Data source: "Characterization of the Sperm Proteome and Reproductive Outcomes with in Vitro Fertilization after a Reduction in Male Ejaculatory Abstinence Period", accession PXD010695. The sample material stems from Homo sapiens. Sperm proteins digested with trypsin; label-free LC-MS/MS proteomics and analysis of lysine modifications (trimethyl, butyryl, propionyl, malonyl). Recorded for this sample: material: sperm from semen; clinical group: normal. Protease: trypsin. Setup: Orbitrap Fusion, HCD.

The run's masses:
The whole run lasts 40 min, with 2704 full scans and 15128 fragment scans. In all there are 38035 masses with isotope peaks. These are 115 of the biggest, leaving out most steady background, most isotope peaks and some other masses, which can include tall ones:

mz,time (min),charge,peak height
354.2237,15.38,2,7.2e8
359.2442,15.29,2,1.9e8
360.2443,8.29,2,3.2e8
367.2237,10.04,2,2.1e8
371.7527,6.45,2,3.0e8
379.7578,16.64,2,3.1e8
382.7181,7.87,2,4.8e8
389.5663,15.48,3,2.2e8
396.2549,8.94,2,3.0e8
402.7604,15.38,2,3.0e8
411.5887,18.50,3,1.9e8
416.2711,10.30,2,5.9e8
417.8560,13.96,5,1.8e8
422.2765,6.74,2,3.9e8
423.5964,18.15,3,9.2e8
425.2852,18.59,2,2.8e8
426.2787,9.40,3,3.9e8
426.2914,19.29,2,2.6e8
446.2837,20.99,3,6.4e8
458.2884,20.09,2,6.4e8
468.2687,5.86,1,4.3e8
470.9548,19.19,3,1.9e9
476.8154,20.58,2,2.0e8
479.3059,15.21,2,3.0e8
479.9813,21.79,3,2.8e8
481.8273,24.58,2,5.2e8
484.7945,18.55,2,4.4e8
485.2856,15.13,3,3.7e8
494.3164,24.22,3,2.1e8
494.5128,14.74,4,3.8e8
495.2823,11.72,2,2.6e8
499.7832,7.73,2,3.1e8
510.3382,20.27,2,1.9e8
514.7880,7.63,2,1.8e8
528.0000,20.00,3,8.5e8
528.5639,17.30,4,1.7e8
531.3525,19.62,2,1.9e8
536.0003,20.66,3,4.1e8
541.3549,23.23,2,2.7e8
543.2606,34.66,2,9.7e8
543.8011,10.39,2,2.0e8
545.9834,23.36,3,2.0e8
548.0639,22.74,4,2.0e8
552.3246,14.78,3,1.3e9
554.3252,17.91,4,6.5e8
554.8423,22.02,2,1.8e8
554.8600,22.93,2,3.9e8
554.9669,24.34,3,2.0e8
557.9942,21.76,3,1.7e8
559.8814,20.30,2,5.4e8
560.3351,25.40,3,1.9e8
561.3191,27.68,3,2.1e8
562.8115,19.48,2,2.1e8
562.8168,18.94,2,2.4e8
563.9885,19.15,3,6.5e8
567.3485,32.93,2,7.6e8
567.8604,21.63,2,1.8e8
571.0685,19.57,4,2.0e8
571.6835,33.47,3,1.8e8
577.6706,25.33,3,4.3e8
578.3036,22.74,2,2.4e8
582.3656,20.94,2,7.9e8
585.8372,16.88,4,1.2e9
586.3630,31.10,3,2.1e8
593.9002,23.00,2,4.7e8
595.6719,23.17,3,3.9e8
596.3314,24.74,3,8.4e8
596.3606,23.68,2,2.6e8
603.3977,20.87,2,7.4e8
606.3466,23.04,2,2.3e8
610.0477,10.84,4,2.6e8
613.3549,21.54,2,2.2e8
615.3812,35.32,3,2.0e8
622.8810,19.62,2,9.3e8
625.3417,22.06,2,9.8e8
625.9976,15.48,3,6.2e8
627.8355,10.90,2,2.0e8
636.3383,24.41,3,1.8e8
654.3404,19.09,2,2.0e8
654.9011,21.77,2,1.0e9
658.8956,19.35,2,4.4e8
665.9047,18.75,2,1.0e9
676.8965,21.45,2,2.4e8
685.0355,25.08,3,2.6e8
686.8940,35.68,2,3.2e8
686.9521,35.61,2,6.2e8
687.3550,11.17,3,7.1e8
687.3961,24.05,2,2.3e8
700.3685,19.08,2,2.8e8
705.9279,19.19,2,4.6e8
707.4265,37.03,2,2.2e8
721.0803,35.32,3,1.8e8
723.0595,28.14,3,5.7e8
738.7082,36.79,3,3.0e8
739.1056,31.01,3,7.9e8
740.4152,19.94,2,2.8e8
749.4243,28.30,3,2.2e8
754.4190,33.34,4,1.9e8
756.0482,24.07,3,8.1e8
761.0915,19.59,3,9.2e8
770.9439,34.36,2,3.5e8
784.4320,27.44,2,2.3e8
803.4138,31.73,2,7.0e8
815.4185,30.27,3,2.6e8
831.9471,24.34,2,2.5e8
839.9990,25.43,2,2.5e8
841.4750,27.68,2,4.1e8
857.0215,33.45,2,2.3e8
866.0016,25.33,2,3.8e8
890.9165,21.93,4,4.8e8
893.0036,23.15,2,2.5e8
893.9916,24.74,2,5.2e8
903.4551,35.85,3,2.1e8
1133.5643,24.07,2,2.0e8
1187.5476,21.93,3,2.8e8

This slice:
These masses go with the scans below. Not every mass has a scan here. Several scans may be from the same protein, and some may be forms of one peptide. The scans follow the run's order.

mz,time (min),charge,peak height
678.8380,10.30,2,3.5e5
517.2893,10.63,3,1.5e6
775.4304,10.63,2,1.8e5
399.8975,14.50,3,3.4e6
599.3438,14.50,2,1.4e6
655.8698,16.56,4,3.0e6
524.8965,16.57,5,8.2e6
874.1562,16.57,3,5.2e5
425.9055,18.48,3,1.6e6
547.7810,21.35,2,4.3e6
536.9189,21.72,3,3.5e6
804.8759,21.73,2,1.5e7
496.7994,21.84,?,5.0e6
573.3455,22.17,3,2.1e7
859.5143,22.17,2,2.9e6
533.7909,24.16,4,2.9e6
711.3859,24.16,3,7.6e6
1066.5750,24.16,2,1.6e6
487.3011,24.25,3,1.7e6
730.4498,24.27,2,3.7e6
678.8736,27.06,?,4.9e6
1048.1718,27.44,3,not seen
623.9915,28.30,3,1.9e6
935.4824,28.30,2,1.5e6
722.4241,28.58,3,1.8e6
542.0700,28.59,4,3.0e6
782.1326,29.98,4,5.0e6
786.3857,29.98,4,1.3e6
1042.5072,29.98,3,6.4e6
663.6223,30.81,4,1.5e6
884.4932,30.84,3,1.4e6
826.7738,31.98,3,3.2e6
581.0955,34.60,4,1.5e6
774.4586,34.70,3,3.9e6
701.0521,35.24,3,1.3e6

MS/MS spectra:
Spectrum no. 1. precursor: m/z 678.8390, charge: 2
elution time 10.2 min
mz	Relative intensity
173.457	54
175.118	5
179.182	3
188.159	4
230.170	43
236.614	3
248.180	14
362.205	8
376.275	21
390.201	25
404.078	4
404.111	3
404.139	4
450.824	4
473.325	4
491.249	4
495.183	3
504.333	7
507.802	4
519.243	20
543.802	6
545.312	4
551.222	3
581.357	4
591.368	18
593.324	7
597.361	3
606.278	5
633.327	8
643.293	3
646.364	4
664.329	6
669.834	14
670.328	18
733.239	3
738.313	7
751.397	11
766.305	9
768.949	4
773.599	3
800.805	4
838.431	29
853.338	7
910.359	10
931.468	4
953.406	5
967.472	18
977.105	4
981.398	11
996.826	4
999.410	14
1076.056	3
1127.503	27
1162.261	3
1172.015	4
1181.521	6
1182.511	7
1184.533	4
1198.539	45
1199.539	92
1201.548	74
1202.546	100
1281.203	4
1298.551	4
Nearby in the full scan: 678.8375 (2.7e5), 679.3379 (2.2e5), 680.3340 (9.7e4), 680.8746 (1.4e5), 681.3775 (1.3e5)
Suggested sequence: (+229.16)-C(+57.02)ESC(+57.02)SGAK(+229.16) (0.99)
What each peak is:
- whole tag, 230.170
- y6, 838.431
- b1, 390.201
- y1, 376.275
- b2, 519.243
- y7, 967.472
- precursor-NH3++, 670.328
- y4, 591.368
- precursor-H2O++, 669.834
- b7, 981.398
- y5, 751.397
- b6, 910.359
- b4, 766.305
- a1, 362.205
- b5, 853.338
- y3, 504.333
- a4, 738.313
- a7, 953.406
- b3, 606.278
- a2, 491.249

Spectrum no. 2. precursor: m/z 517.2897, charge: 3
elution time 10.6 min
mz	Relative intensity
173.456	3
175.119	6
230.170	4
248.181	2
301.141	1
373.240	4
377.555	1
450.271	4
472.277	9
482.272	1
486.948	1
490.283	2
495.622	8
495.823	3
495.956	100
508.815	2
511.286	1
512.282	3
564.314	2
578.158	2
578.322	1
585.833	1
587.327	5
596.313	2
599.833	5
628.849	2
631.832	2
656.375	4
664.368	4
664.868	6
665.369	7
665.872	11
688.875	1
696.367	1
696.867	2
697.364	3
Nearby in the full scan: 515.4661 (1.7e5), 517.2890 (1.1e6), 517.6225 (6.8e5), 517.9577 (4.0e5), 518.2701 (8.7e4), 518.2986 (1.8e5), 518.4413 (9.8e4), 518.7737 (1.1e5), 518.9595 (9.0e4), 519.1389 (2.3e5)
Suggested sequence: (+229.16)-M(+15.99)NK(+229.16)DNNALR (0.90)
What each peak is:
- precursor-CH4SO+++, 495.956
- y1, 175.119
- y5, 587.327
- whole tag, 230.170
- b7++, 631.832
- b6++, 596.313
- precursor-H2O+++, 511.286
- y8-H2O++, 578.322
- b4++, 482.272

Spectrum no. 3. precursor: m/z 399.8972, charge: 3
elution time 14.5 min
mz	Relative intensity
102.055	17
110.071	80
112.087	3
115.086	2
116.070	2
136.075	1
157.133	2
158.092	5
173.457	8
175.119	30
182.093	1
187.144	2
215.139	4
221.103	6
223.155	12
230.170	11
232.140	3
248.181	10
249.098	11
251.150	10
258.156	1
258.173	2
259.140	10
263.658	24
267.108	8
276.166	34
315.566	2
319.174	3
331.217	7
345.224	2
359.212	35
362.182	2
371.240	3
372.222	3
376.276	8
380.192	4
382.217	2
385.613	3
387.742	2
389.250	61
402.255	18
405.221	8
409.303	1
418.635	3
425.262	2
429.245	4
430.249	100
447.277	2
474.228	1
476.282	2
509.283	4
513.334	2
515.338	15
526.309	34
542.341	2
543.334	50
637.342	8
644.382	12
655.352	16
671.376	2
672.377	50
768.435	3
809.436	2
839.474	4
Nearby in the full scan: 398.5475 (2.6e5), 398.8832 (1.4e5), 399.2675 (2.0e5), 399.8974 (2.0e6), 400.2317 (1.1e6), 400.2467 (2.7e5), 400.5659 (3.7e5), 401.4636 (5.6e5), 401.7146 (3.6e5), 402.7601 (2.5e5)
Suggested sequence: (+229.16)-EAIEHITR (0.99)
What each peak is:
- b2, 430.249
- imm. H, 110.071
- y3, 389.250
- b4, 672.377
- b3, 543.334
- b1, 359.212
- y4, 526.309
- y2, 276.166
- y1, 175.119
- y4++, 263.658
- a2, 402.255
- imm. E, 102.055
- y5, 655.352
- a3, 515.338
- HI-CO internal, 223.155
- a4, 644.382
- EH-H2O internal, 249.098
- whole tag, 230.170
- y2-NH3, 259.140
- HI internal, 251.150
- EH internal, 267.108
- y5-H2O, 637.342
- b5++, 405.221
- a1, 331.217
- y1-NH3, 158.092
- y4-NH3, 509.283
- y7, 839.474
- IT internal, 215.139
- IEH internal, 380.192
- imm. R-NH3, 112.087
- y3-NH3, 372.222
- y5-H2O++, 319.174
- y3-H2O, 371.240
- y6, 768.435
- b5, 809.436
- IEH-H2O internal, 362.182
- IT-CO internal, 187.144
- y2-H2O, 258.156

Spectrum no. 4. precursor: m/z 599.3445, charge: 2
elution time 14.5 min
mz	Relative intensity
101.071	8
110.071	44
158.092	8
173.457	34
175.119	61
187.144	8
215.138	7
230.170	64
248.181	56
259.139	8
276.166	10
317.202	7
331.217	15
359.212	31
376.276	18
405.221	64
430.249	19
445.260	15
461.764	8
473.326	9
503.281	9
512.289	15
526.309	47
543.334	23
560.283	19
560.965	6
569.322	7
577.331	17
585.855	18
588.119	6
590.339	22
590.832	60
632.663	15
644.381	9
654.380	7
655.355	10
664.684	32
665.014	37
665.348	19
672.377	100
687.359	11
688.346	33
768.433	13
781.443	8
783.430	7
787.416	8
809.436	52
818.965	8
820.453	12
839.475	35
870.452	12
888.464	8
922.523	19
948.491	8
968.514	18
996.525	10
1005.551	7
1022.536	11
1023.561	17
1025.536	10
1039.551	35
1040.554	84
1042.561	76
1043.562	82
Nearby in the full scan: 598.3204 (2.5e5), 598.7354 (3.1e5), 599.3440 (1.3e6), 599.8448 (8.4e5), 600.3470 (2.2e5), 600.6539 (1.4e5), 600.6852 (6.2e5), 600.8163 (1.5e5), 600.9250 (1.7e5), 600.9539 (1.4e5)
The same neutral mass as scan 3, in a different charge state and at about the same time. The peaks in common include scan 3's b5, b5++, y1, y2, y4, y5, y6 and y7.
Suggested sequence: (+229.16)-EAIEHITR (0.99)
What each peak is:
- b4, 672.377
- b5++, 405.221
- whole tag, 230.170
- y1, 175.119
- precursor-NH3++, 590.832
- b5, 809.436
- y4, 526.309
- imm. H, 110.071
- y7, 839.475
- b1, 359.212
- b3, 543.334
- precursor-H2O++, 590.339
- b6, 922.523
- b2, 430.249
- b7, 1023.561
- a1, 331.217
- b7++, 512.289
- y6, 768.433
- y2, 276.166
- y5, 655.355
- a4, 644.381
- b7-H2O++, 503.281
- IT-CO internal, 187.144
- b6++, 461.764
- y1-NH3, 158.092
- a5, 781.443
- y2-NH3, 259.139
- b7-H2O, 1005.551
- IT internal, 215.138

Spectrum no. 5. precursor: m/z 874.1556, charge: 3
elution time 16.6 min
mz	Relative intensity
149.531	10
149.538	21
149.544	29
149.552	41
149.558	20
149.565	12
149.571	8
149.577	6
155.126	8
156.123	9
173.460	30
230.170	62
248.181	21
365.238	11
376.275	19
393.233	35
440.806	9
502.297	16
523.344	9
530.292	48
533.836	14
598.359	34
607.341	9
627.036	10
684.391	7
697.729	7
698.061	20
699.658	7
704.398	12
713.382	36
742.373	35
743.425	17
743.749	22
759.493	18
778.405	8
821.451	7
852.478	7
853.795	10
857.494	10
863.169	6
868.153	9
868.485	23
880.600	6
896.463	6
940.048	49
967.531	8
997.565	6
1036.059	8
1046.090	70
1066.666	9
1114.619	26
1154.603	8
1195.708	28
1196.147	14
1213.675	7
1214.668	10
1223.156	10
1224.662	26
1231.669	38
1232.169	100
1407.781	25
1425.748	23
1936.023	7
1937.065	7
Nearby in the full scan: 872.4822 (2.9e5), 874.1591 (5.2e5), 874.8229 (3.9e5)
Suggested sequence: (+229.16)-YHPDK(+229.16)NPDEGEK(+229.16)FK(+229.16) (0.99)
What each peak is:
- y12++, 1046.090
- whole tag, 230.170
- y10++, 940.048
- b2, 530.292
- b8++, 713.382
- b1, 393.233
- b4, 742.373
- y6++, 598.359
- y6, 1195.708
- y13++, 1114.619
- y8, 1407.781
- b8, 1425.748
- precursor-NH3+++, 868.485
- y1, 376.275
- a2, 502.297
- y5++, 533.836
- y8++, 704.398
- a1, 365.238
- b6 13C, 1214.668
- precursor-H2O+++, 868.153
- y2, 523.344
- b6++, 607.341
- y3++, 440.806
- y5, 1066.666
- y12+++, 697.729
- PDK(+229.16)N internal, 684.391
- b6, 1213.675
- y11++, 997.565
- PDK(+229.16)NPD internal, 896.463
- y3, 880.600

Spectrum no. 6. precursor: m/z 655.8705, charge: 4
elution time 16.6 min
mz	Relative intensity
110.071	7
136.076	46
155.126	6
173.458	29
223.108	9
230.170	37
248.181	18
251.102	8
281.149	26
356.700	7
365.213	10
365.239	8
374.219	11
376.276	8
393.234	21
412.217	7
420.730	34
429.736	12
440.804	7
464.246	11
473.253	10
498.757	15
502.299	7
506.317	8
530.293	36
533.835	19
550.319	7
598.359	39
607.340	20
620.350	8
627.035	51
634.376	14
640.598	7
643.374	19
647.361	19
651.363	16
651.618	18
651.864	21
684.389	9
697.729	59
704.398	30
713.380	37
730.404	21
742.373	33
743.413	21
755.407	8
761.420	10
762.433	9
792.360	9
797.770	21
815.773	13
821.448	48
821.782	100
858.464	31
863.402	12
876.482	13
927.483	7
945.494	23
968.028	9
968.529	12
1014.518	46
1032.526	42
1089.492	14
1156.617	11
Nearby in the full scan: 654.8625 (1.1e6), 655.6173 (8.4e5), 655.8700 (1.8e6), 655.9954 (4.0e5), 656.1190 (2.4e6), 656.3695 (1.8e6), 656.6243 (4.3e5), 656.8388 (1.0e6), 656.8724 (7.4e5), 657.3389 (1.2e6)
Same neutral mass as scan 5, in a different charge state and at about the same time. Recurring here: that scan's b6++, b8++, y1, y3++, y5++, y6++, y8++ and y12+++.
Suggested sequence: (+229.16)-YHPDK(+229.16)NPDEGEK(+229.16)FK(+229.16) (0.99)
What each peak is:
- y12+++, 697.729
- y10+++, 627.035
- imm. Y, 136.076
- y6++, 598.359
- b8++, 713.380
- whole tag, 230.170
- b2, 530.293
- b4, 742.373
- y8++, 704.398
- y13+++, 743.413
- b1, 393.234
- precursor-NH3++++ 13C, 651.864
- b6++, 607.340
- y5++, 533.835
- precursor-NH3++++, 651.618
- precursor-H2O++++, 651.363
- EK(+229.16)F internal, 634.376
- y9++, 761.420
- PDK(+229.16)N internal, 684.389
- y1, 376.276
- a1, 365.239
- y2-NH3, 506.317
- y3++, 440.804
- a2, 502.299
- imm. H, 110.071
- b5++, 550.319

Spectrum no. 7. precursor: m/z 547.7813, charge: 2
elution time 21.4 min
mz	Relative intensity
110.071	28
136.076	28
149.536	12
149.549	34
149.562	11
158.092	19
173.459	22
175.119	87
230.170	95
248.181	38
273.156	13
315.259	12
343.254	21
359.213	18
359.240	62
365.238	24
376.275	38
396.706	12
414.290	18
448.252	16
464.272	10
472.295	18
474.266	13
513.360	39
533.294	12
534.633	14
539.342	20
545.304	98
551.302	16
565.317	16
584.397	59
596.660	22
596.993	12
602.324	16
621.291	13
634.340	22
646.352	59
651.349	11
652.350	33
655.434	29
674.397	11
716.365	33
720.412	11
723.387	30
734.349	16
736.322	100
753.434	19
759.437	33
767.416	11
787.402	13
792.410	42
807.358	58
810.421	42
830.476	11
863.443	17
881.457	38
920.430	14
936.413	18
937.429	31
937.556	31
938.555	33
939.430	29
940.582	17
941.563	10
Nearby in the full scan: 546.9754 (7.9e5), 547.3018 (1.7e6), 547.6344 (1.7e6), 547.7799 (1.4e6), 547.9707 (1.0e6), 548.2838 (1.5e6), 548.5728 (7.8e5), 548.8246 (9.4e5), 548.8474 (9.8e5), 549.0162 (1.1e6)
Suggested sequence: (+229.16)-MMEDALR (0.98)
What each peak is:
- b4, 736.322
- whole tag, 230.170
- y1, 175.119
- y3, 359.240
- b5, 807.358
- y1-NH3, 158.092
- y6, 734.349
- y4, 474.266
- b3, 621.291

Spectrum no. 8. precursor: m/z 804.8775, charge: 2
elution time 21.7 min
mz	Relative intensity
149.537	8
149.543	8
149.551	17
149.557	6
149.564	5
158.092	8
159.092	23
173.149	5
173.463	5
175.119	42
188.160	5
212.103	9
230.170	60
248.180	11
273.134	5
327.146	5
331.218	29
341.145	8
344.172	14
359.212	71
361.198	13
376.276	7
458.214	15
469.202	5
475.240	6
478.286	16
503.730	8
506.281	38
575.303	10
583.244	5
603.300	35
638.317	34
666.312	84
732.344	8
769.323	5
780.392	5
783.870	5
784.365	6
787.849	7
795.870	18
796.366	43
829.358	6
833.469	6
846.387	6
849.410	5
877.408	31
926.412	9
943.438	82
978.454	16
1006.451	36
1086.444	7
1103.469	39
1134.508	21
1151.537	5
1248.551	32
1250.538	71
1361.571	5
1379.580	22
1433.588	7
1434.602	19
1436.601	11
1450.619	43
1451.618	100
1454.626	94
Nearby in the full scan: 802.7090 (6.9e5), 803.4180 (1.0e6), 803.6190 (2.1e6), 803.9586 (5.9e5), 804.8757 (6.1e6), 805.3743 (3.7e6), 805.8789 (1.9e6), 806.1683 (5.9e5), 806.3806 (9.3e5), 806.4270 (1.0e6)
Suggested sequence: (+229.16)-EFC(+57.02)PNEQNWR (0.99)
What each peak is:
- b3, 666.312
- y7, 943.438
- y9, 1250.538
- b1, 359.212
- whole tag, 230.170
- precursor-NH3++, 796.366
- y1, 175.119
- y8, 1103.469
- b2, 506.281
- b6, 1006.451
- y4, 603.300
- a3, 638.317
- b8, 1248.551
- b5, 877.408
- a1, 331.218
- imm. W, 159.092
- b7, 1134.508
- precursor-H2O++, 795.870
- a2, 478.286
- a6, 978.454
- y3-NH3, 458.214
- y2-NH3, 344.172
- y2, 361.198
- PN internal, 212.103
- y7-NH3, 926.412
- PNE internal, 341.145
- y5, 732.344
- y1-NH3, 158.092
- y8-NH3, 1086.444
- y3, 475.240
- y6-NH3, 829.358
- y6, 846.387
- PNEQ internal, 469.202
- PNEQN internal, 583.244
- PNEQNW internal, 769.323
- a5, 849.410

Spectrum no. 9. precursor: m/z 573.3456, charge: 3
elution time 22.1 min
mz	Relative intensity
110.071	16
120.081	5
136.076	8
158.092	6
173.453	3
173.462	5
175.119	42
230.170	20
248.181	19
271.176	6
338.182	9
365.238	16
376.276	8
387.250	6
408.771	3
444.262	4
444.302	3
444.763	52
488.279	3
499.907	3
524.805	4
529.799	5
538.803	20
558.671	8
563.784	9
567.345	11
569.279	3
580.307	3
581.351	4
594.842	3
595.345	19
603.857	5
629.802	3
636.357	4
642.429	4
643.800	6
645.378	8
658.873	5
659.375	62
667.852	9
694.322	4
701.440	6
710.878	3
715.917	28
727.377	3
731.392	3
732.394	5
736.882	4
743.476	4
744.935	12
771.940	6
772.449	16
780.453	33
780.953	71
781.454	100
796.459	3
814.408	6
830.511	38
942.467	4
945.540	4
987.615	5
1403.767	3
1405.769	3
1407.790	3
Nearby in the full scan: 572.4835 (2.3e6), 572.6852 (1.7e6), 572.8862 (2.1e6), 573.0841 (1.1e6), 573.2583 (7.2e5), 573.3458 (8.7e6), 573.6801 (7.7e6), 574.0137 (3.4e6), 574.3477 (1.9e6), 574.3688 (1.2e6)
Suggested sequence: (+229.16)-GK(+229.16)EDSTLQLLR (0.99)
What each peak is:
- b8++, 659.375
- b4++, 444.763
- y1, 175.119
- y7, 830.511
- b9++, 715.917
- b6++, 538.803
- whole tag, 230.170
- b7++, 595.345
- precursor-H2O+++, 567.345
- y2-NH3, 271.176
- b3++, 387.250
- y1-NH3, 158.092
- b6-H2O++, 529.799
- y6, 743.476
- y8, 945.540
- y5, 642.429
- b5++, 488.279

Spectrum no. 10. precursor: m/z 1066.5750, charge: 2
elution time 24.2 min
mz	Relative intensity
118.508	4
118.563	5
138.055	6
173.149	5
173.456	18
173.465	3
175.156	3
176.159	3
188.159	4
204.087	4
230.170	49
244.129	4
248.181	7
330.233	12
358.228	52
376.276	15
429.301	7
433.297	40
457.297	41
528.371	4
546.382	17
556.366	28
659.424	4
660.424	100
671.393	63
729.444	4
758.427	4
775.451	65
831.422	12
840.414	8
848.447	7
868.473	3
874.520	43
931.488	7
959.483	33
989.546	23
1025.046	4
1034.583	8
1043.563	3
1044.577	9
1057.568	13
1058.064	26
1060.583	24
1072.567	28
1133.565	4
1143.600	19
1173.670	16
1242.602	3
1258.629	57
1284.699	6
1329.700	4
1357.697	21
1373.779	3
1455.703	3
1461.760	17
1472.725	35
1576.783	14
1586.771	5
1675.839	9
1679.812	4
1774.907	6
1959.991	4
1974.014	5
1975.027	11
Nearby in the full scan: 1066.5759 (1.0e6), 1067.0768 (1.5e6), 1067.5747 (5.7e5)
Suggested sequence: (+229.16)-QVVDC(+57.02)QLADVN(+0.98)NIGK(+229.16) (0.99)
What each peak is:
- y4, 660.424
- y5, 775.451
- b4, 671.393
- b9, 1258.629
- b1, 358.228
- whole tag, 230.170
- y6, 874.520
- b2, 457.297
- y2, 433.297
- b11, 1472.725
- b6, 959.483
- b7, 1072.567
- b3, 556.366
- precursor-NH3++, 1058.064
- y8, 1060.583
- y7, 989.546
- b10, 1357.697
- b8, 1143.600
- y3, 546.382
- y11, 1461.760
- y9, 1173.670
- y1, 376.276
- y12, 1576.783
- precursor-H2O++, 1057.568
- a1, 330.233
- b5, 831.422
- y13, 1675.839
- a7, 1044.577
- a2, 429.301
- a6, 931.488
- y14, 1774.907
- y10-NH3, 1284.699
- b12, 1586.771
- a3, 528.371
- y5-NH3, 758.427
- a10, 1329.700
- y8-NH3, 1043.563
- b11-NH3, 1455.703

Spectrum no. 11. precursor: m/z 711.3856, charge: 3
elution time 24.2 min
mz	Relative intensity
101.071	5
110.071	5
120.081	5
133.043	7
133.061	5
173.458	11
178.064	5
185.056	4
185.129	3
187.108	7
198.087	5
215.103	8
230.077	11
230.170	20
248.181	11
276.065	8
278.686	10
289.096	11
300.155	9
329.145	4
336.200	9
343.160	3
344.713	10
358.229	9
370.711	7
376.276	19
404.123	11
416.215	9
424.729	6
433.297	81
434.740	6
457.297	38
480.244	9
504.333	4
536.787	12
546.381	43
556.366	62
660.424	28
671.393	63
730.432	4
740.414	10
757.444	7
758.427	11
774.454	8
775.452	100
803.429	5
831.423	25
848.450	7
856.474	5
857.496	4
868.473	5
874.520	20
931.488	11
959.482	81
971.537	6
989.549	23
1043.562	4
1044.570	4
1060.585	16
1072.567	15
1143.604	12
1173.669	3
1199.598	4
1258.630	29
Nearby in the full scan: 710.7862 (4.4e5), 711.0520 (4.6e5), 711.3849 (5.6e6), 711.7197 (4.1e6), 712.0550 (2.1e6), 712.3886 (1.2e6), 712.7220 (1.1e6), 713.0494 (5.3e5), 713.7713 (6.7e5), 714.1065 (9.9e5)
Same neutral mass as scan 10, in a different charge state and at about the same time. Shared peaks include that scan's y2, y3, y4, y5, y6, y7, y8 and y9.
Suggested sequence: (+229.16)-QVVDC(+57.02)QLADVN(+0.98)NIGK(+229.16) (0.95)
What each peak is:
- y5, 775.452
- y2, 433.297
- b6, 959.482
- b4, 671.393
- b3, 556.366
- y3, 546.381
- b2, 457.297
- b9, 1258.630
- y4, 660.424
- b5, 831.423
- y7, 989.549
- y6, 874.520
- whole tag, 230.170
- y1, 376.276
- y8, 1060.585
- b7, 1072.567
- b8, 1143.604
- y5-NH3, 758.427
- a6, 931.488
- C(+57.02)Q internal, 289.096
- N(+0.98)N internal, 230.077
- DC(+57.02)Q internal, 404.123
- b1, 358.229
- LAD internal, 300.155
- DC(+57.02) internal, 276.065
- VD internal, 215.103
- VD-CO internal, 187.108
- imm. C(cam), 133.043
- y7-H2O, 971.537
- imm. Q, 101.071
- a5, 803.429
- a7, 1044.570
- y8-NH3, 1043.562
- VN(+0.98)N internal, 329.145
- y6-NH3, 857.496
- N(+0.98)NI internal, 343.160
- y9, 1173.669
- LA internal, 185.129

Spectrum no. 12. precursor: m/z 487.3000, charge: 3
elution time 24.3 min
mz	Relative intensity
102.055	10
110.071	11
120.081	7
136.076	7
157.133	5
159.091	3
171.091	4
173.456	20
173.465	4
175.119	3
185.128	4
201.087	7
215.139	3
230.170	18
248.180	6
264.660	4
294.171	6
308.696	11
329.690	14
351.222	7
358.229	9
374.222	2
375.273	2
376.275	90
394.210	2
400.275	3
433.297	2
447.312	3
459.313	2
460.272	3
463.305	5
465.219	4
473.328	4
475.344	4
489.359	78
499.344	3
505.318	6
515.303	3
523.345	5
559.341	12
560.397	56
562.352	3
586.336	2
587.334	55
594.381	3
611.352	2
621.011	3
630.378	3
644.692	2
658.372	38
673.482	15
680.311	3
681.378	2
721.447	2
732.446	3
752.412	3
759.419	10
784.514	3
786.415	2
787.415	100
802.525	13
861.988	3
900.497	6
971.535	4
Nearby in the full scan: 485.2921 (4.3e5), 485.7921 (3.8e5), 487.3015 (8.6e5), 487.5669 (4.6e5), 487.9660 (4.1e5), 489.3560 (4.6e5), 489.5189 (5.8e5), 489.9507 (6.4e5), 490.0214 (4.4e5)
Suggested sequence: (+229.16)-SGNVAELALK(+229.16) (0.99)
What each peak is:
- b6, 787.415
- y1, 376.275
- y2, 489.359
- y3, 560.397
- b4, 587.334
- b5, 658.372
- whole tag, 230.170
- y4, 673.482
- y5, 802.525
- a4, 559.341
- a6, 759.419
- imm. E, 102.055
- AE internal, 201.087
- b7, 900.497
- LA-CO internal, 157.133
- LA internal, 185.128
- b8, 971.535
- y5-H2O, 784.514
- a3, 460.272
- a5, 630.378
- b2, 374.222

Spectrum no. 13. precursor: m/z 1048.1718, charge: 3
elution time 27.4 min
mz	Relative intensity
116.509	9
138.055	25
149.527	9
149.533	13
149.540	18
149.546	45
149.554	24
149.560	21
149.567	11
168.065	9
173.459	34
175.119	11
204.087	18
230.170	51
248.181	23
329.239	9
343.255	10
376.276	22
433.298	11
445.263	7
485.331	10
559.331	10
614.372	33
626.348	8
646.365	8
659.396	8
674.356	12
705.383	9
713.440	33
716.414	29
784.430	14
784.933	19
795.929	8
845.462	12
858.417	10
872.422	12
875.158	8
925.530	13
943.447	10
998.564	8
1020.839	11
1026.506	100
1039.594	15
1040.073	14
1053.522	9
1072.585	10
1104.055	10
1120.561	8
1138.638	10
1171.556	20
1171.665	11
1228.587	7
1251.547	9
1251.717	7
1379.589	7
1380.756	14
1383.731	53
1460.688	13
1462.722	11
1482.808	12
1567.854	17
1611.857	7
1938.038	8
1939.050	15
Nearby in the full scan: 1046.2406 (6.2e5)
Suggested sequence: (+229.16)-ITDDM(+15.99)DQVELK(+229.16)EFC(+57.02)PNEQNWR picked at isotope +1 (0.45); something unlisted (0.55)
What each peak is:
- precursor-CH4SO+++, 1026.506
- whole tag, 230.170
- b6-CH4SO, 872.422
- b4, 674.356
- y1, 175.119
- b1, 343.255
- y7, 943.447
- b3, 559.331
- a4, 646.365
- b9-CH4SO, 1228.587
- y10, 1379.589

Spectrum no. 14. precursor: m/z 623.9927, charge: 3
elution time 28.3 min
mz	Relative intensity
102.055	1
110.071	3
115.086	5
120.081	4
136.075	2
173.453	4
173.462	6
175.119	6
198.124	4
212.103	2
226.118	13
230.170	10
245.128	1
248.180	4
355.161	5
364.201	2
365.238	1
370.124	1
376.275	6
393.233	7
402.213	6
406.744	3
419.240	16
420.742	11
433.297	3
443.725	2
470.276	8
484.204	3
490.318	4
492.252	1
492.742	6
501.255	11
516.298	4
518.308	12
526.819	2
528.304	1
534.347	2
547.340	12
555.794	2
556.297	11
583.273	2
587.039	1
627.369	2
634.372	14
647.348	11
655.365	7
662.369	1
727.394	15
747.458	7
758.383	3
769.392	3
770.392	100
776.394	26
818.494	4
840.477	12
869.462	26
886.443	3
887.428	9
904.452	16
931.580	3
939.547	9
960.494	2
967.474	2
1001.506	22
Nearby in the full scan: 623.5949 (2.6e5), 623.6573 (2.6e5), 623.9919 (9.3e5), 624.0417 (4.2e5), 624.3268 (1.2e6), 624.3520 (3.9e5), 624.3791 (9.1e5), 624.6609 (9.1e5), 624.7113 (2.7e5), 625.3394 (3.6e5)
Suggested sequence: (+229.16)-YYVDVPQEEVPFR (0.99)
What each peak is:
- b4, 770.392
- y6, 776.394
- b5, 869.462
- y8, 1001.506
- y7, 904.452
- y3, 419.240
- PQ internal, 226.118
- y4, 518.308
- b2, 556.297
- y8++, 501.255
- y5, 647.348
- whole tag, 230.170
- y7-NH3, 887.428
- b3, 655.365
- b1, 393.233
- y3-NH3, 402.213
- y8-NH3++, 492.742
- y1, 175.119
- PQE internal, 355.161
- PQ-CO internal, 198.124
- imm. F, 120.081
- PQEE internal, 484.204
- y7-H2O, 886.443
- y6-H2O, 758.383
- y7-H2O++, 443.725
- a3, 627.369
- imm. Y, 136.075
- PQEEV internal, 583.273
- a2, 528.304
- y8-H2O++, 492.252
- a1, 365.238
- imm. E, 102.055
- PF internal, 245.128

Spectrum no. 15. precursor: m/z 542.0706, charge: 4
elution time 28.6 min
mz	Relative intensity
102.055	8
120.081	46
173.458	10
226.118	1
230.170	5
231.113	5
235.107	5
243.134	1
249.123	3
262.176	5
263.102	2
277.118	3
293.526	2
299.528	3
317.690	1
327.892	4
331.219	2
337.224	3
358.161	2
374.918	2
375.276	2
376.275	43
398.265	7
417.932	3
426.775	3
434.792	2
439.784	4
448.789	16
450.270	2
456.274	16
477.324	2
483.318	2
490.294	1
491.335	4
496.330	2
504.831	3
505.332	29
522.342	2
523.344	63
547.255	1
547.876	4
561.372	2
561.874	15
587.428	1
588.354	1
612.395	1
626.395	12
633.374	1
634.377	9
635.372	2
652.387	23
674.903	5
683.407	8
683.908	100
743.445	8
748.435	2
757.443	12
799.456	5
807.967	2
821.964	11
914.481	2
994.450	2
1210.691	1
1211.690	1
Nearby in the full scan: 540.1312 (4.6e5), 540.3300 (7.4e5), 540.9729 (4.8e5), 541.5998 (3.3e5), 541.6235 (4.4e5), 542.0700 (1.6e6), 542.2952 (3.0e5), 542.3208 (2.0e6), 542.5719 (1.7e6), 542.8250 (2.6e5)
Suggested sequence: (+229.16)-K(+229.16)AHTLLEDFEFK(+229.16) (0.99)
What each peak is:
- b8++, 683.908
- y2, 523.344
- imm. F, 120.081
- y1, 376.275
- b5++, 505.332
- y3, 652.387
- b4++, 448.789
- b8+++, 456.274
- b6++, 561.874
- b9++, 757.443
- b7++, 626.395
- b10++, 821.964
- y3-H2O, 634.377
- imm. E, 102.055
- b3++, 398.265
- b8-H2O++, 674.903
- y2++, 262.176
- DF-CO internal, 235.107
- whole tag, 230.170
- y4, 799.456
- b4-H2O++, 439.784
- b7+++, 417.932
- b4+++, 299.528
- FE internal, 277.118
- FE-CO internal, 249.123
- b5+++, 337.224
- y5, 914.481
- LED internal, 358.161
- b6+++, 374.918
- b5-H2O++, 496.330
- b9-H2O++, 748.435
- DF internal, 263.102
- b1, 587.428
- y3-H2O++, 317.690
- LE internal, 243.134

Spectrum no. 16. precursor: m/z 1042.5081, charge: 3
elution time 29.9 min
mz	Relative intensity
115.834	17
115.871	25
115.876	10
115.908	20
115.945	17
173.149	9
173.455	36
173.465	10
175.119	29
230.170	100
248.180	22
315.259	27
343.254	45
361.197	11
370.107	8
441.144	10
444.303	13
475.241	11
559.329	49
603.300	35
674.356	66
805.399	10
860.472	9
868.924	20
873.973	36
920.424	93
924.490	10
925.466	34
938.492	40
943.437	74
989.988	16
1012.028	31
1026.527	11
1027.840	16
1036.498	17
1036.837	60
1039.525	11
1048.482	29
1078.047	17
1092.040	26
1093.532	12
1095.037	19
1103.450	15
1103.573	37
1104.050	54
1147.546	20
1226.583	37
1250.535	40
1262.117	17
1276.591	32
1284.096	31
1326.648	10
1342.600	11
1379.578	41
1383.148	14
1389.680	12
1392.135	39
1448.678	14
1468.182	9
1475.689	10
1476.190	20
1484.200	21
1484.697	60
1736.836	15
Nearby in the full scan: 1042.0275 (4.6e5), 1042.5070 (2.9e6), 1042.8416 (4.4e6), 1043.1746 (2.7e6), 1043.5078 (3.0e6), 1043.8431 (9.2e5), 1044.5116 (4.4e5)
Against scan 8, this peptide measures about 1516.76 Da heavier. The peaks in common include that scan's y1, y2, y3, y4, y7 and y9.
Suggested sequence: (+229.16)-ITDDMDQVELK(+229.16)EFC(+57.02)PNEQNWR (0.99)
What each peak is:
- whole tag, 230.170
- b6, 920.424
- y7, 943.437
- b4, 674.356
- precursor-NH3+++, 1036.837
- b3, 559.329
- b1, 343.254
- y10, 1379.578
- y9, 1250.535
- b12++, 938.492
- y20++, 1392.135
- y17++, 1226.583
- b11++, 873.973
- y4, 603.300
- y12++, 925.466
- b9, 1276.591
- y18++, 1284.096
- b13++, 1012.028
- y1, 175.119
- b7, 1048.482
- a1, 315.259
- b14++, 1092.040
- b8, 1147.546
- y11++, 868.924
- b20++, 1476.190
- y15-NH3++, 1095.037
- precursor-H2O+++, 1036.498
- b17++, 1262.117
- y13++, 989.988
- y11, 1736.836
- b19++, 1383.148
- b2, 444.303
- b10, 1389.680
- y2, 361.197
- y14++, 1039.525
- y3, 475.241
- b5, 805.399

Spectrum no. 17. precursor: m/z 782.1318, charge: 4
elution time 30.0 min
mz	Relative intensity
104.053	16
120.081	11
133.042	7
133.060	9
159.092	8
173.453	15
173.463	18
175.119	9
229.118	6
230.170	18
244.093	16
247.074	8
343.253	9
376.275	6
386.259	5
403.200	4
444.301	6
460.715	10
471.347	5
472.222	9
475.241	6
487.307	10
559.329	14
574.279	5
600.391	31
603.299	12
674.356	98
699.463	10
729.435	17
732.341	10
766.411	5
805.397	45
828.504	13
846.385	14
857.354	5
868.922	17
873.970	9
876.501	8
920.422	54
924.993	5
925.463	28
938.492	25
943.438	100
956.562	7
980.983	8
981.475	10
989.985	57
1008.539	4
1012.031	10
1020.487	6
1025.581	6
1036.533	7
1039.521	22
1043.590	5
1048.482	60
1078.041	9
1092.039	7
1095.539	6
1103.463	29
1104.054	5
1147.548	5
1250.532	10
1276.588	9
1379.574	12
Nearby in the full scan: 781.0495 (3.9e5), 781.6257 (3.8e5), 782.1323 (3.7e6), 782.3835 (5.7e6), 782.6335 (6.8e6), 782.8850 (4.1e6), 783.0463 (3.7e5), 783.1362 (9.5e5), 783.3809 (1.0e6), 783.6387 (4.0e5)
The same neutral mass as scan 16, at another charge and at about the same time. Shared peaks include scan 16's y4, y7, y9, y10, y11++, y12++, y13++ and y14++.
Suggested sequence: (+229.16)-ITDDMDQVELK(+229.16)EFC(+57.02)PNEQNWR (0.99)
What each peak is:
- y7, 943.438
- b4, 674.356
- b7, 1048.482
- y13++, 989.985
- b6, 920.422
- b5, 805.397
- ELK(+229.16) internal, 600.391
- y8, 1103.463
- y12++, 925.463
- b12++, 938.492
- y14++, 1039.521
- whole tag, 230.170
- y11++, 868.922
- ELK(+229.16)E internal, 729.435
- imm. M, 104.053
- DQ internal, 244.093
- y6, 846.385
- b3, 559.329
- y4, 603.299
- y10, 1379.574
- imm. F, 120.081
- y13-NH3++, 981.475
- y9, 1250.532
- y5, 732.341
- VELK(+229.16) internal, 699.463
- K(+229.16)E internal, 487.307
- b13++, 1012.031
- y7++, 472.222
- b1, 343.253
- b11++, 873.970
- b9, 1276.588
- y1, 175.119
- DM internal, 247.074
- imm. W, 159.092
- y13-H2O++, 980.983
- b14++, 1092.039
- imm. C(cam), 133.042
- a7, 1020.487
- VE internal, 229.118
- b2, 444.301
- y3, 475.241
- b8, 1147.548
- LK(+229.16) internal, 471.347

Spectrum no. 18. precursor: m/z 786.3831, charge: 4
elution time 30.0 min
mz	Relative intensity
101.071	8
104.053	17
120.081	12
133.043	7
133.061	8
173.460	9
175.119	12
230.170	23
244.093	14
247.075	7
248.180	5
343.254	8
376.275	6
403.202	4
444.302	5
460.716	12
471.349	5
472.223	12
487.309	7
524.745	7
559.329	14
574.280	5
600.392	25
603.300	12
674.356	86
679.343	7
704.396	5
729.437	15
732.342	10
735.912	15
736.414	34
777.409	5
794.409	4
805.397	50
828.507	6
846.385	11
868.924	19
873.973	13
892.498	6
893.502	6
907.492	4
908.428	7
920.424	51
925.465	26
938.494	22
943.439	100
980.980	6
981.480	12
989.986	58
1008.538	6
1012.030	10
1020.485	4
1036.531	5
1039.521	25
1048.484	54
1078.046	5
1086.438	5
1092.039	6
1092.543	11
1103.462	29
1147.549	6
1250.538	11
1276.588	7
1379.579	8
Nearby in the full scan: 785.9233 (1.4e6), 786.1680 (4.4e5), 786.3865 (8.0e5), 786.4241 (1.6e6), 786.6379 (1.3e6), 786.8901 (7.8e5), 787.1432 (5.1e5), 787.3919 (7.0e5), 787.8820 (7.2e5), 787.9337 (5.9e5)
Suggested sequence: (+229.16)-ITDDM(+15.99)DQVELK(+229.16)EFC(+57.02)PNEQNWR picked at isotope +1 (0.98)
What each peak is:
- y7, 943.439
- b4, 674.356
- y13++, 989.986
- y8, 1103.462
- y12++, 925.465
- ELK(+229.16) internal, 600.392
- y14++, 1039.521
- whole tag, 230.170
- y11++, 868.924
- imm. M, 104.053
- ELK(+229.16)E internal, 729.437
- DQ internal, 244.093
- b3, 559.329
- y4, 603.300
- y7++, 472.223
- y1, 175.119
- imm. F, 120.081
- y13-NH3++, 981.480
- y9, 1250.538
- y6, 846.385
- y5, 732.342
- y10, 1379.579
- imm. Q, 101.071
- b1, 343.254
- K(+229.16)E internal, 487.309
- imm. C(cam), 133.043
- y13-H2O++, 980.980
- b2, 444.302
- y8-NH3, 1086.438
- LK(+229.16) internal, 471.349
- K(+229.16)EFC(+57.02) internal, 794.409

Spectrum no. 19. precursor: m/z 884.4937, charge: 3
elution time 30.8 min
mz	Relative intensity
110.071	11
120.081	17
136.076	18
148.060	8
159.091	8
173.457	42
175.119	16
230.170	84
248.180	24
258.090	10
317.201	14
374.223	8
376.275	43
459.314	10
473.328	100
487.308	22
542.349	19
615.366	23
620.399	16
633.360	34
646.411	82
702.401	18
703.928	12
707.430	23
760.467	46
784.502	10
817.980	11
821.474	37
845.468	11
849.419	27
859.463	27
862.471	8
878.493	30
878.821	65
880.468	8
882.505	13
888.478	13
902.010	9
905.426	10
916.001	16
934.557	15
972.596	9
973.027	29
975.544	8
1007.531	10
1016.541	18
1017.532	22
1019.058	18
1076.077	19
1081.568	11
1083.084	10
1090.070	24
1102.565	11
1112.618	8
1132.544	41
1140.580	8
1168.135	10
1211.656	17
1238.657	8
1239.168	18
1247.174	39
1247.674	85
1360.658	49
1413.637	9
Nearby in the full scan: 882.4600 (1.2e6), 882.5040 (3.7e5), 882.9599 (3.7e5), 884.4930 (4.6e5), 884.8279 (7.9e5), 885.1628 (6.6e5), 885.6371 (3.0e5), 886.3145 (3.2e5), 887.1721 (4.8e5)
Suggested sequence: (+229.16)-SGLQSWEDIDK(+229.16)LNSFPK(+229.16) (0.99)
What each peak is:
- y2, 473.328
- whole tag, 230.170
- y7++, 646.411
- precursor-NH3+++, 878.821
- b10, 1360.658
- y9++, 760.467
- y1, 376.275
- b8, 1132.544
- y5, 821.474
- precursor-H2O+++, 878.493
- b13++, 973.027
- b11++, 859.463
- b15++, 1090.070
- y4, 707.430
- b4, 615.366
- b3, 487.308
- b7, 1017.532
- b5, 702.401
- y13++, 1019.058
- b14++, 1016.541
- imm. F, 120.081
- y3, 620.399
- b12++, 916.001
- y6, 934.557
- b1, 317.201
- b6, 888.478
- y11++, 882.505
- y8++, 703.928
- b15-NH3++, 1081.568
- y10++, 817.980
- a3, 459.314
- y14++, 1083.084
- y16++, 1168.135
- b14-H2O++, 1007.531
- b2, 374.223
- y12++, 975.544
- imm. W, 159.091

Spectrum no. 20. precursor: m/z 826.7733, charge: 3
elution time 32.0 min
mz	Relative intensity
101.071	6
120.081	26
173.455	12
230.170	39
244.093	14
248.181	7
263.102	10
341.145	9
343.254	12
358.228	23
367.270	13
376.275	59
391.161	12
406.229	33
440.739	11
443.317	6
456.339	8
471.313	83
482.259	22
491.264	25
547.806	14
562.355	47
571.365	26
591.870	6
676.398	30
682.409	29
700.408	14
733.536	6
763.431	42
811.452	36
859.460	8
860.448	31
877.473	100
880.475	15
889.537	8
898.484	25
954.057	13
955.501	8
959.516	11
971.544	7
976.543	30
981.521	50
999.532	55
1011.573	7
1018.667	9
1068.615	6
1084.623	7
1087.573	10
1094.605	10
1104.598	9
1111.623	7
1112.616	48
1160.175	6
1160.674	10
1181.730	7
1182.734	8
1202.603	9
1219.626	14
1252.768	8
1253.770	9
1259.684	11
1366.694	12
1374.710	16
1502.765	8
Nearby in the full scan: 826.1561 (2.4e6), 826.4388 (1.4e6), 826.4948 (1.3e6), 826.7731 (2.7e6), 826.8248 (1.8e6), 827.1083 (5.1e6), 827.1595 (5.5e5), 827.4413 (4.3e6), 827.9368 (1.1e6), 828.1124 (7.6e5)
Suggested sequence: (+229.16)-QLPNESTLFDQVNSNWK(+229.16) (0.99)
What each peak is:
- y5, 877.473
- b2, 471.313
- y1, 376.275
- b7, 999.532
- b7-H2O, 981.521
- b8, 1112.616
- y2, 562.355
- y4, 763.431
- whole tag, 230.170
- b5, 811.452
- y5-NH3, 860.448
- y3, 676.398
- y6, 976.543
- b4, 682.409
- imm. F, 120.081
- b6, 898.484
- b1, 358.228
- b10, 1374.710
- b6-H2O, 880.475
- y8, 1219.626
- NE internal, 244.093
- FDQ internal, 391.161
- y9, 1366.694
- b9, 1259.684
- y6-NH3, 959.516
- y7-NH3, 1087.573
- FD internal, 263.102
- b8-H2O, 1094.605
- y8-NH3, 1202.603
- PNE internal, 341.145
- y7, 1104.598
- y5-H2O, 859.460
- b11, 1502.765
- a8, 1084.623
- a2, 443.317
- imm. Q, 101.071

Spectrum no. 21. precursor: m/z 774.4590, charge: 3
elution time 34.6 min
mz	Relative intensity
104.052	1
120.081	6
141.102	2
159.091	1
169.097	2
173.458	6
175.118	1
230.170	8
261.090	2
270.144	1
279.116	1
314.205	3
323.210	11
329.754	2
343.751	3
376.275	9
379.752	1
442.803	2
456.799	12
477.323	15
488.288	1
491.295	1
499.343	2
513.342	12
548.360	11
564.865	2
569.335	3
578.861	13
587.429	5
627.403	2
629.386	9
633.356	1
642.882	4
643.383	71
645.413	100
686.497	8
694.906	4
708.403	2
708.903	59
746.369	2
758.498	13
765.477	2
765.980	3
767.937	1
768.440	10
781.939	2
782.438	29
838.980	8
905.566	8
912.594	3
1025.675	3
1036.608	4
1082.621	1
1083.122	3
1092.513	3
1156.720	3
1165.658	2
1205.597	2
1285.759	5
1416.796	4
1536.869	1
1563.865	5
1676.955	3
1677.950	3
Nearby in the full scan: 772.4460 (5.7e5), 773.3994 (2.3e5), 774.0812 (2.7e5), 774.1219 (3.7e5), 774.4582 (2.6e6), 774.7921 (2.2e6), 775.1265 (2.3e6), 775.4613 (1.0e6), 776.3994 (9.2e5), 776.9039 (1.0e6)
Suggested sequence: (+229.16)-K(+229.16)VPELMEMFLPATK(+229.16) (0.99)
What each peak is:
- y4, 645.413
- b7++, 643.383
- b8++, 708.903
- b9++, 782.438
- y2, 477.323
- y5, 758.498
- b6++, 578.861
- b5++, 513.342
- b4++, 456.799
- y3, 548.360
- y4++, 323.210
- y1, 376.275
- whole tag, 230.170
- y6, 905.566
- b2, 686.497
- b10++, 838.980
- imm. F, 120.081
- b7, 1285.759
- b9, 1563.865
- b1, 587.429
- b8, 1416.796
- y7, 1036.608
- y4-H2O++, 314.205
- b2++, 343.751
- b10 13C, 1677.950
- b5, 1025.675
- b4, 912.594
- b10, 1676.955
- b6, 1156.720
- y8, 1165.658
- y4-H2O, 627.403
- PA internal, 169.097
- PA-CO internal, 141.102
- ME internal, 261.090
- y5++, 379.752
- MF internal, 279.116
- imm. M, 104.052
- PAT internal, 270.144

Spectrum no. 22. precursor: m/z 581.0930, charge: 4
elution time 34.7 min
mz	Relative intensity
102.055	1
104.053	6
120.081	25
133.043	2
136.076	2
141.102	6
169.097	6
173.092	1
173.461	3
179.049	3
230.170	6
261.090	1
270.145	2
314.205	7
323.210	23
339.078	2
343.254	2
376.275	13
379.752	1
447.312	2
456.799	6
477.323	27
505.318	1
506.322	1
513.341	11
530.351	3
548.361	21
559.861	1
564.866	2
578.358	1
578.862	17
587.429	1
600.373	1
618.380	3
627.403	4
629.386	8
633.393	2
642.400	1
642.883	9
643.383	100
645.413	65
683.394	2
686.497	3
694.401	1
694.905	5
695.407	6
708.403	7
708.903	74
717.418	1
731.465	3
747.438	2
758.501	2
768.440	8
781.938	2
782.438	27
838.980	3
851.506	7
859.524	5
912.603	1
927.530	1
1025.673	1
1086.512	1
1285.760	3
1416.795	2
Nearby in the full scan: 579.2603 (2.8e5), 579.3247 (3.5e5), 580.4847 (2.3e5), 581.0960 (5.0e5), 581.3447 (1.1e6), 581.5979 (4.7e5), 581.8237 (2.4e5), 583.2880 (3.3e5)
Same neutral mass as scan 21, in a different charge state and at about the same time. Shared peaks include that scan's b10++, y1, y2, y3, y4, y4++, y5 and y5++.
Suggested sequence: (+229.16)-K(+229.16)VPELMEMFLPATK(+229.16) (0.99)
What each peak is:
- b7++, 643.383
- b8++, 708.903
- y4, 645.413
- y2, 477.323
- b9++, 782.438
- imm. F, 120.081
- y4++, 323.210
- y3, 548.361
- b6++, 578.862
- y1, 376.275
- b5++, 513.341
- y4-H2O++, 314.205
- PA internal, 169.097
- PA-CO internal, 141.102
- whole tag, 230.170
- b4++, 456.799
- imm. M, 104.053
- y4-H2O, 627.403
- b2, 686.497
- b7, 1285.760
- y3-H2O, 530.351
- b10++, 838.980
- y5, 758.501
- b8, 1416.795
- PAT internal, 270.145
- b1, 587.429
- y5++, 379.752
- AT internal, 173.092
- ME internal, 261.090
- imm. E, 102.055
- b5, 1025.673

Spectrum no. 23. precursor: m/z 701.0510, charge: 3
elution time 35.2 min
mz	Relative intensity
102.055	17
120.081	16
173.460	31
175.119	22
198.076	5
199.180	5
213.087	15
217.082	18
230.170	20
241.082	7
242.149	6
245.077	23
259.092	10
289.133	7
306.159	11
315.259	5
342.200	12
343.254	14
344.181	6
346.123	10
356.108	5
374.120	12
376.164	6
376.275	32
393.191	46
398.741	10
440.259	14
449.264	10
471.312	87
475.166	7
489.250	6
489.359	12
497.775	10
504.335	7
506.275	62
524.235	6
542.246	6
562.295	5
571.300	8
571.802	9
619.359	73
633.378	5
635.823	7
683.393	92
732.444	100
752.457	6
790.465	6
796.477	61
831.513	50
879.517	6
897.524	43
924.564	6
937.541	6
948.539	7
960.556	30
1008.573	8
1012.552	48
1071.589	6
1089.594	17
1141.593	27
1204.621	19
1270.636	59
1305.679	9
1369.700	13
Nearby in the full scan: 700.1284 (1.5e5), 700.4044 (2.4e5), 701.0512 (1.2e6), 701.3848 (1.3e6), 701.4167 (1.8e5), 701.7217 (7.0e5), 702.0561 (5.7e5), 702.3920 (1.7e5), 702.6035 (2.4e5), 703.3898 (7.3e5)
Suggested sequence: (+229.16)-LQPDLTDEEVLLLSMR (0.99)
What each peak is:
- y6, 732.444
- b4, 683.393
- b2, 471.312
- y5, 619.359
- y4, 506.275
- b5, 796.477
- b9, 1270.636
- y7, 831.513
- b7, 1012.552
- y3, 393.191
- b6, 897.524
- y8, 960.556
- b8, 1141.593
- DE internal, 245.077
- y1, 175.119
- whole tag, 230.170
- y10, 1204.621
- TD internal, 217.082
- y9, 1089.594
- imm. E, 102.055
- PD internal, 213.087
- b1, 343.254
- b10, 1369.700
- EVL internal, 342.200
- DEE internal, 374.120
- y2, 306.159
- EE internal, 259.092
- TDE internal, 346.123
- y11, 1305.679
- EE-H2O internal, 241.082
- TDEE internal, 475.166
- y2-NH3, 289.133
- y3-NH3, 376.164
- b6-H2O, 879.517
- y4-NH3, 489.250
- PDLTD internal, 542.246
- y9-H2O, 1071.589
- a1, 315.259
- DEE-H2O internal, 356.108

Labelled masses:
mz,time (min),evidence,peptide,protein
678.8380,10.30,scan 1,(+229.16)-C(+57.02)ESC(+57.02)SGAK(+229.16),DNAJA4
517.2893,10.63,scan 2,(+229.16)-M(+15.99)NK(+229.16)DNNALR,DNAH2
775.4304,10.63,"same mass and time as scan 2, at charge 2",(+229.16)-M(+15.99)NK(+229.16)DNNALR,DNAH2
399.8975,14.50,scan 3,(+229.16)-EAIEHITR,DNAH2
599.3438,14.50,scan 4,(+229.16)-EAIEHITR,DNAH2
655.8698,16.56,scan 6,(+229.16)-YHPDK(+229.16)NPDEGEK(+229.16)FK(+229.16),DNAJA4
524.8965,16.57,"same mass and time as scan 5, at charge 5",(+229.16)-YHPDK(+229.16)NPDEGEK(+229.16)FK(+229.16),DNAJA4
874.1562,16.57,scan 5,(+229.16)-YHPDK(+229.16)NPDEGEK(+229.16)FK(+229.16),DNAJA4
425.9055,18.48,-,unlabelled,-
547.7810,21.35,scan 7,(+229.16)-MMEDALR,DNAH2
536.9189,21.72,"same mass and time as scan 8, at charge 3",(+229.16)-EFC(+57.02)PNEQNWR,DNAJA4
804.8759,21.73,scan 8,(+229.16)-EFC(+57.02)PNEQNWR,DNAJA4
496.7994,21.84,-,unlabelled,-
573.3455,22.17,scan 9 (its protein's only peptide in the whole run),(+229.16)-GK(+229.16)EDSTLQLLR,CBY2 (rests on one peptide)
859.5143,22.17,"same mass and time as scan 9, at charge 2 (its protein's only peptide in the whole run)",(+229.16)-GK(+229.16)EDSTLQLLR,CBY2 (rests on one peptide)
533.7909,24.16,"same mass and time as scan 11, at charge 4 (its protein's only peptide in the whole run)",(+229.16)-QVVDC(+57.02)QLADVN(+0.98)NIGK(+229.16),LAP3 (rests on one peptide)
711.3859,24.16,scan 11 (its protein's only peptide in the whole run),(+229.16)-QVVDC(+57.02)QLADVN(+0.98)NIGK(+229.16),LAP3 (rests on one peptide)
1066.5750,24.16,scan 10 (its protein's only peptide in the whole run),(+229.16)-QVVDC(+57.02)QLADVN(+0.98)NIGK(+229.16),LAP3 (rests on one peptide)
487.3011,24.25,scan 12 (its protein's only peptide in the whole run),(+229.16)-SGNVAELALK(+229.16),NASP (rests on one peptide)
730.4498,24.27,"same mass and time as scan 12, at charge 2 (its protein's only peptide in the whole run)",(+229.16)-SGNVAELALK(+229.16),NASP (rests on one peptide)
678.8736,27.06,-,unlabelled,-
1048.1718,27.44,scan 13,(+229.16)-ITDDM(+15.99)DQVELK(+229.16)EFC(+57.02)PNEQNWR picked at isotope +1 (only a guess),"DNAJA4, if the peptide is right"
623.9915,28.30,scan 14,(+229.16)-YYVDVPQEEVPFR,TBCEL
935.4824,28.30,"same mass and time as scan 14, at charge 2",(+229.16)-YYVDVPQEEVPFR,TBCEL
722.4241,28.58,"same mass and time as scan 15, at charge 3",(+229.16)-K(+229.16)AHTLLEDFEFK(+229.16),DNAH2
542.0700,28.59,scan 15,(+229.16)-K(+229.16)AHTLLEDFEFK(+229.16),DNAH2
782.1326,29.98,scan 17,(+229.16)-ITDDMDQVELK(+229.16)EFC(+57.02)PNEQNWR,DNAJA4
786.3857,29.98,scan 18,(+229.16)-ITDDM(+15.99)DQVELK(+229.16)EFC(+57.02)PNEQNWR picked at isotope +1,DNAJA4
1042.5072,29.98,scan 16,(+229.16)-ITDDMDQVELK(+229.16)EFC(+57.02)PNEQNWR,DNAJA4
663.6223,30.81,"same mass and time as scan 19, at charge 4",(+229.16)-SGLQSWEDIDK(+229.16)LNSFPK(+229.16),TBCEL
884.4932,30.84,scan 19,(+229.16)-SGLQSWEDIDK(+229.16)LNSFPK(+229.16),TBCEL
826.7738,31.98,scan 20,(+229.16)-QLPNESTLFDQVNSNWK(+229.16),DNAH2
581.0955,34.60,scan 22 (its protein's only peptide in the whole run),(+229.16)-K(+229.16)VPELMEMFLPATK(+229.16),AP1G1 (rests on one peptide)
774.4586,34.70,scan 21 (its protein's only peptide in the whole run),(+229.16)-K(+229.16)VPELMEMFLPATK(+229.16),AP1G1 (rests on one peptide)
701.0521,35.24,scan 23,(+229.16)-LQPDLTDEEVLLLSMR,DNAH2

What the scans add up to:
- Scans 1, 5, 6, 8, 16, 17 and 18: 4 peptides of DnaJ homolog subfamily A member 4 (DNAJA4, Q8WW22). These scans cover residues 33-46, 194-201 and 355-375 of its 397 residues. Scan 13 may belong here too.
- Scans 2, 3, 4, 7, 15, 20 and 23: 6 peptides of Dynein axonemal heavy chain 2 (DNAH2, Q9P225). These scans cover residues 831-837, 1159-1170, 1465-1481, 1487-1495, 1993-2008 and 2739-2746 of its 4427 residues.
- Scans 14 and 19: 2 peptides of Tubulin-specific chaperone cofactor E-like protein (TBCEL, Q5QJ74). These scans cover residues 237-253 and 307-319 of its 424 residues.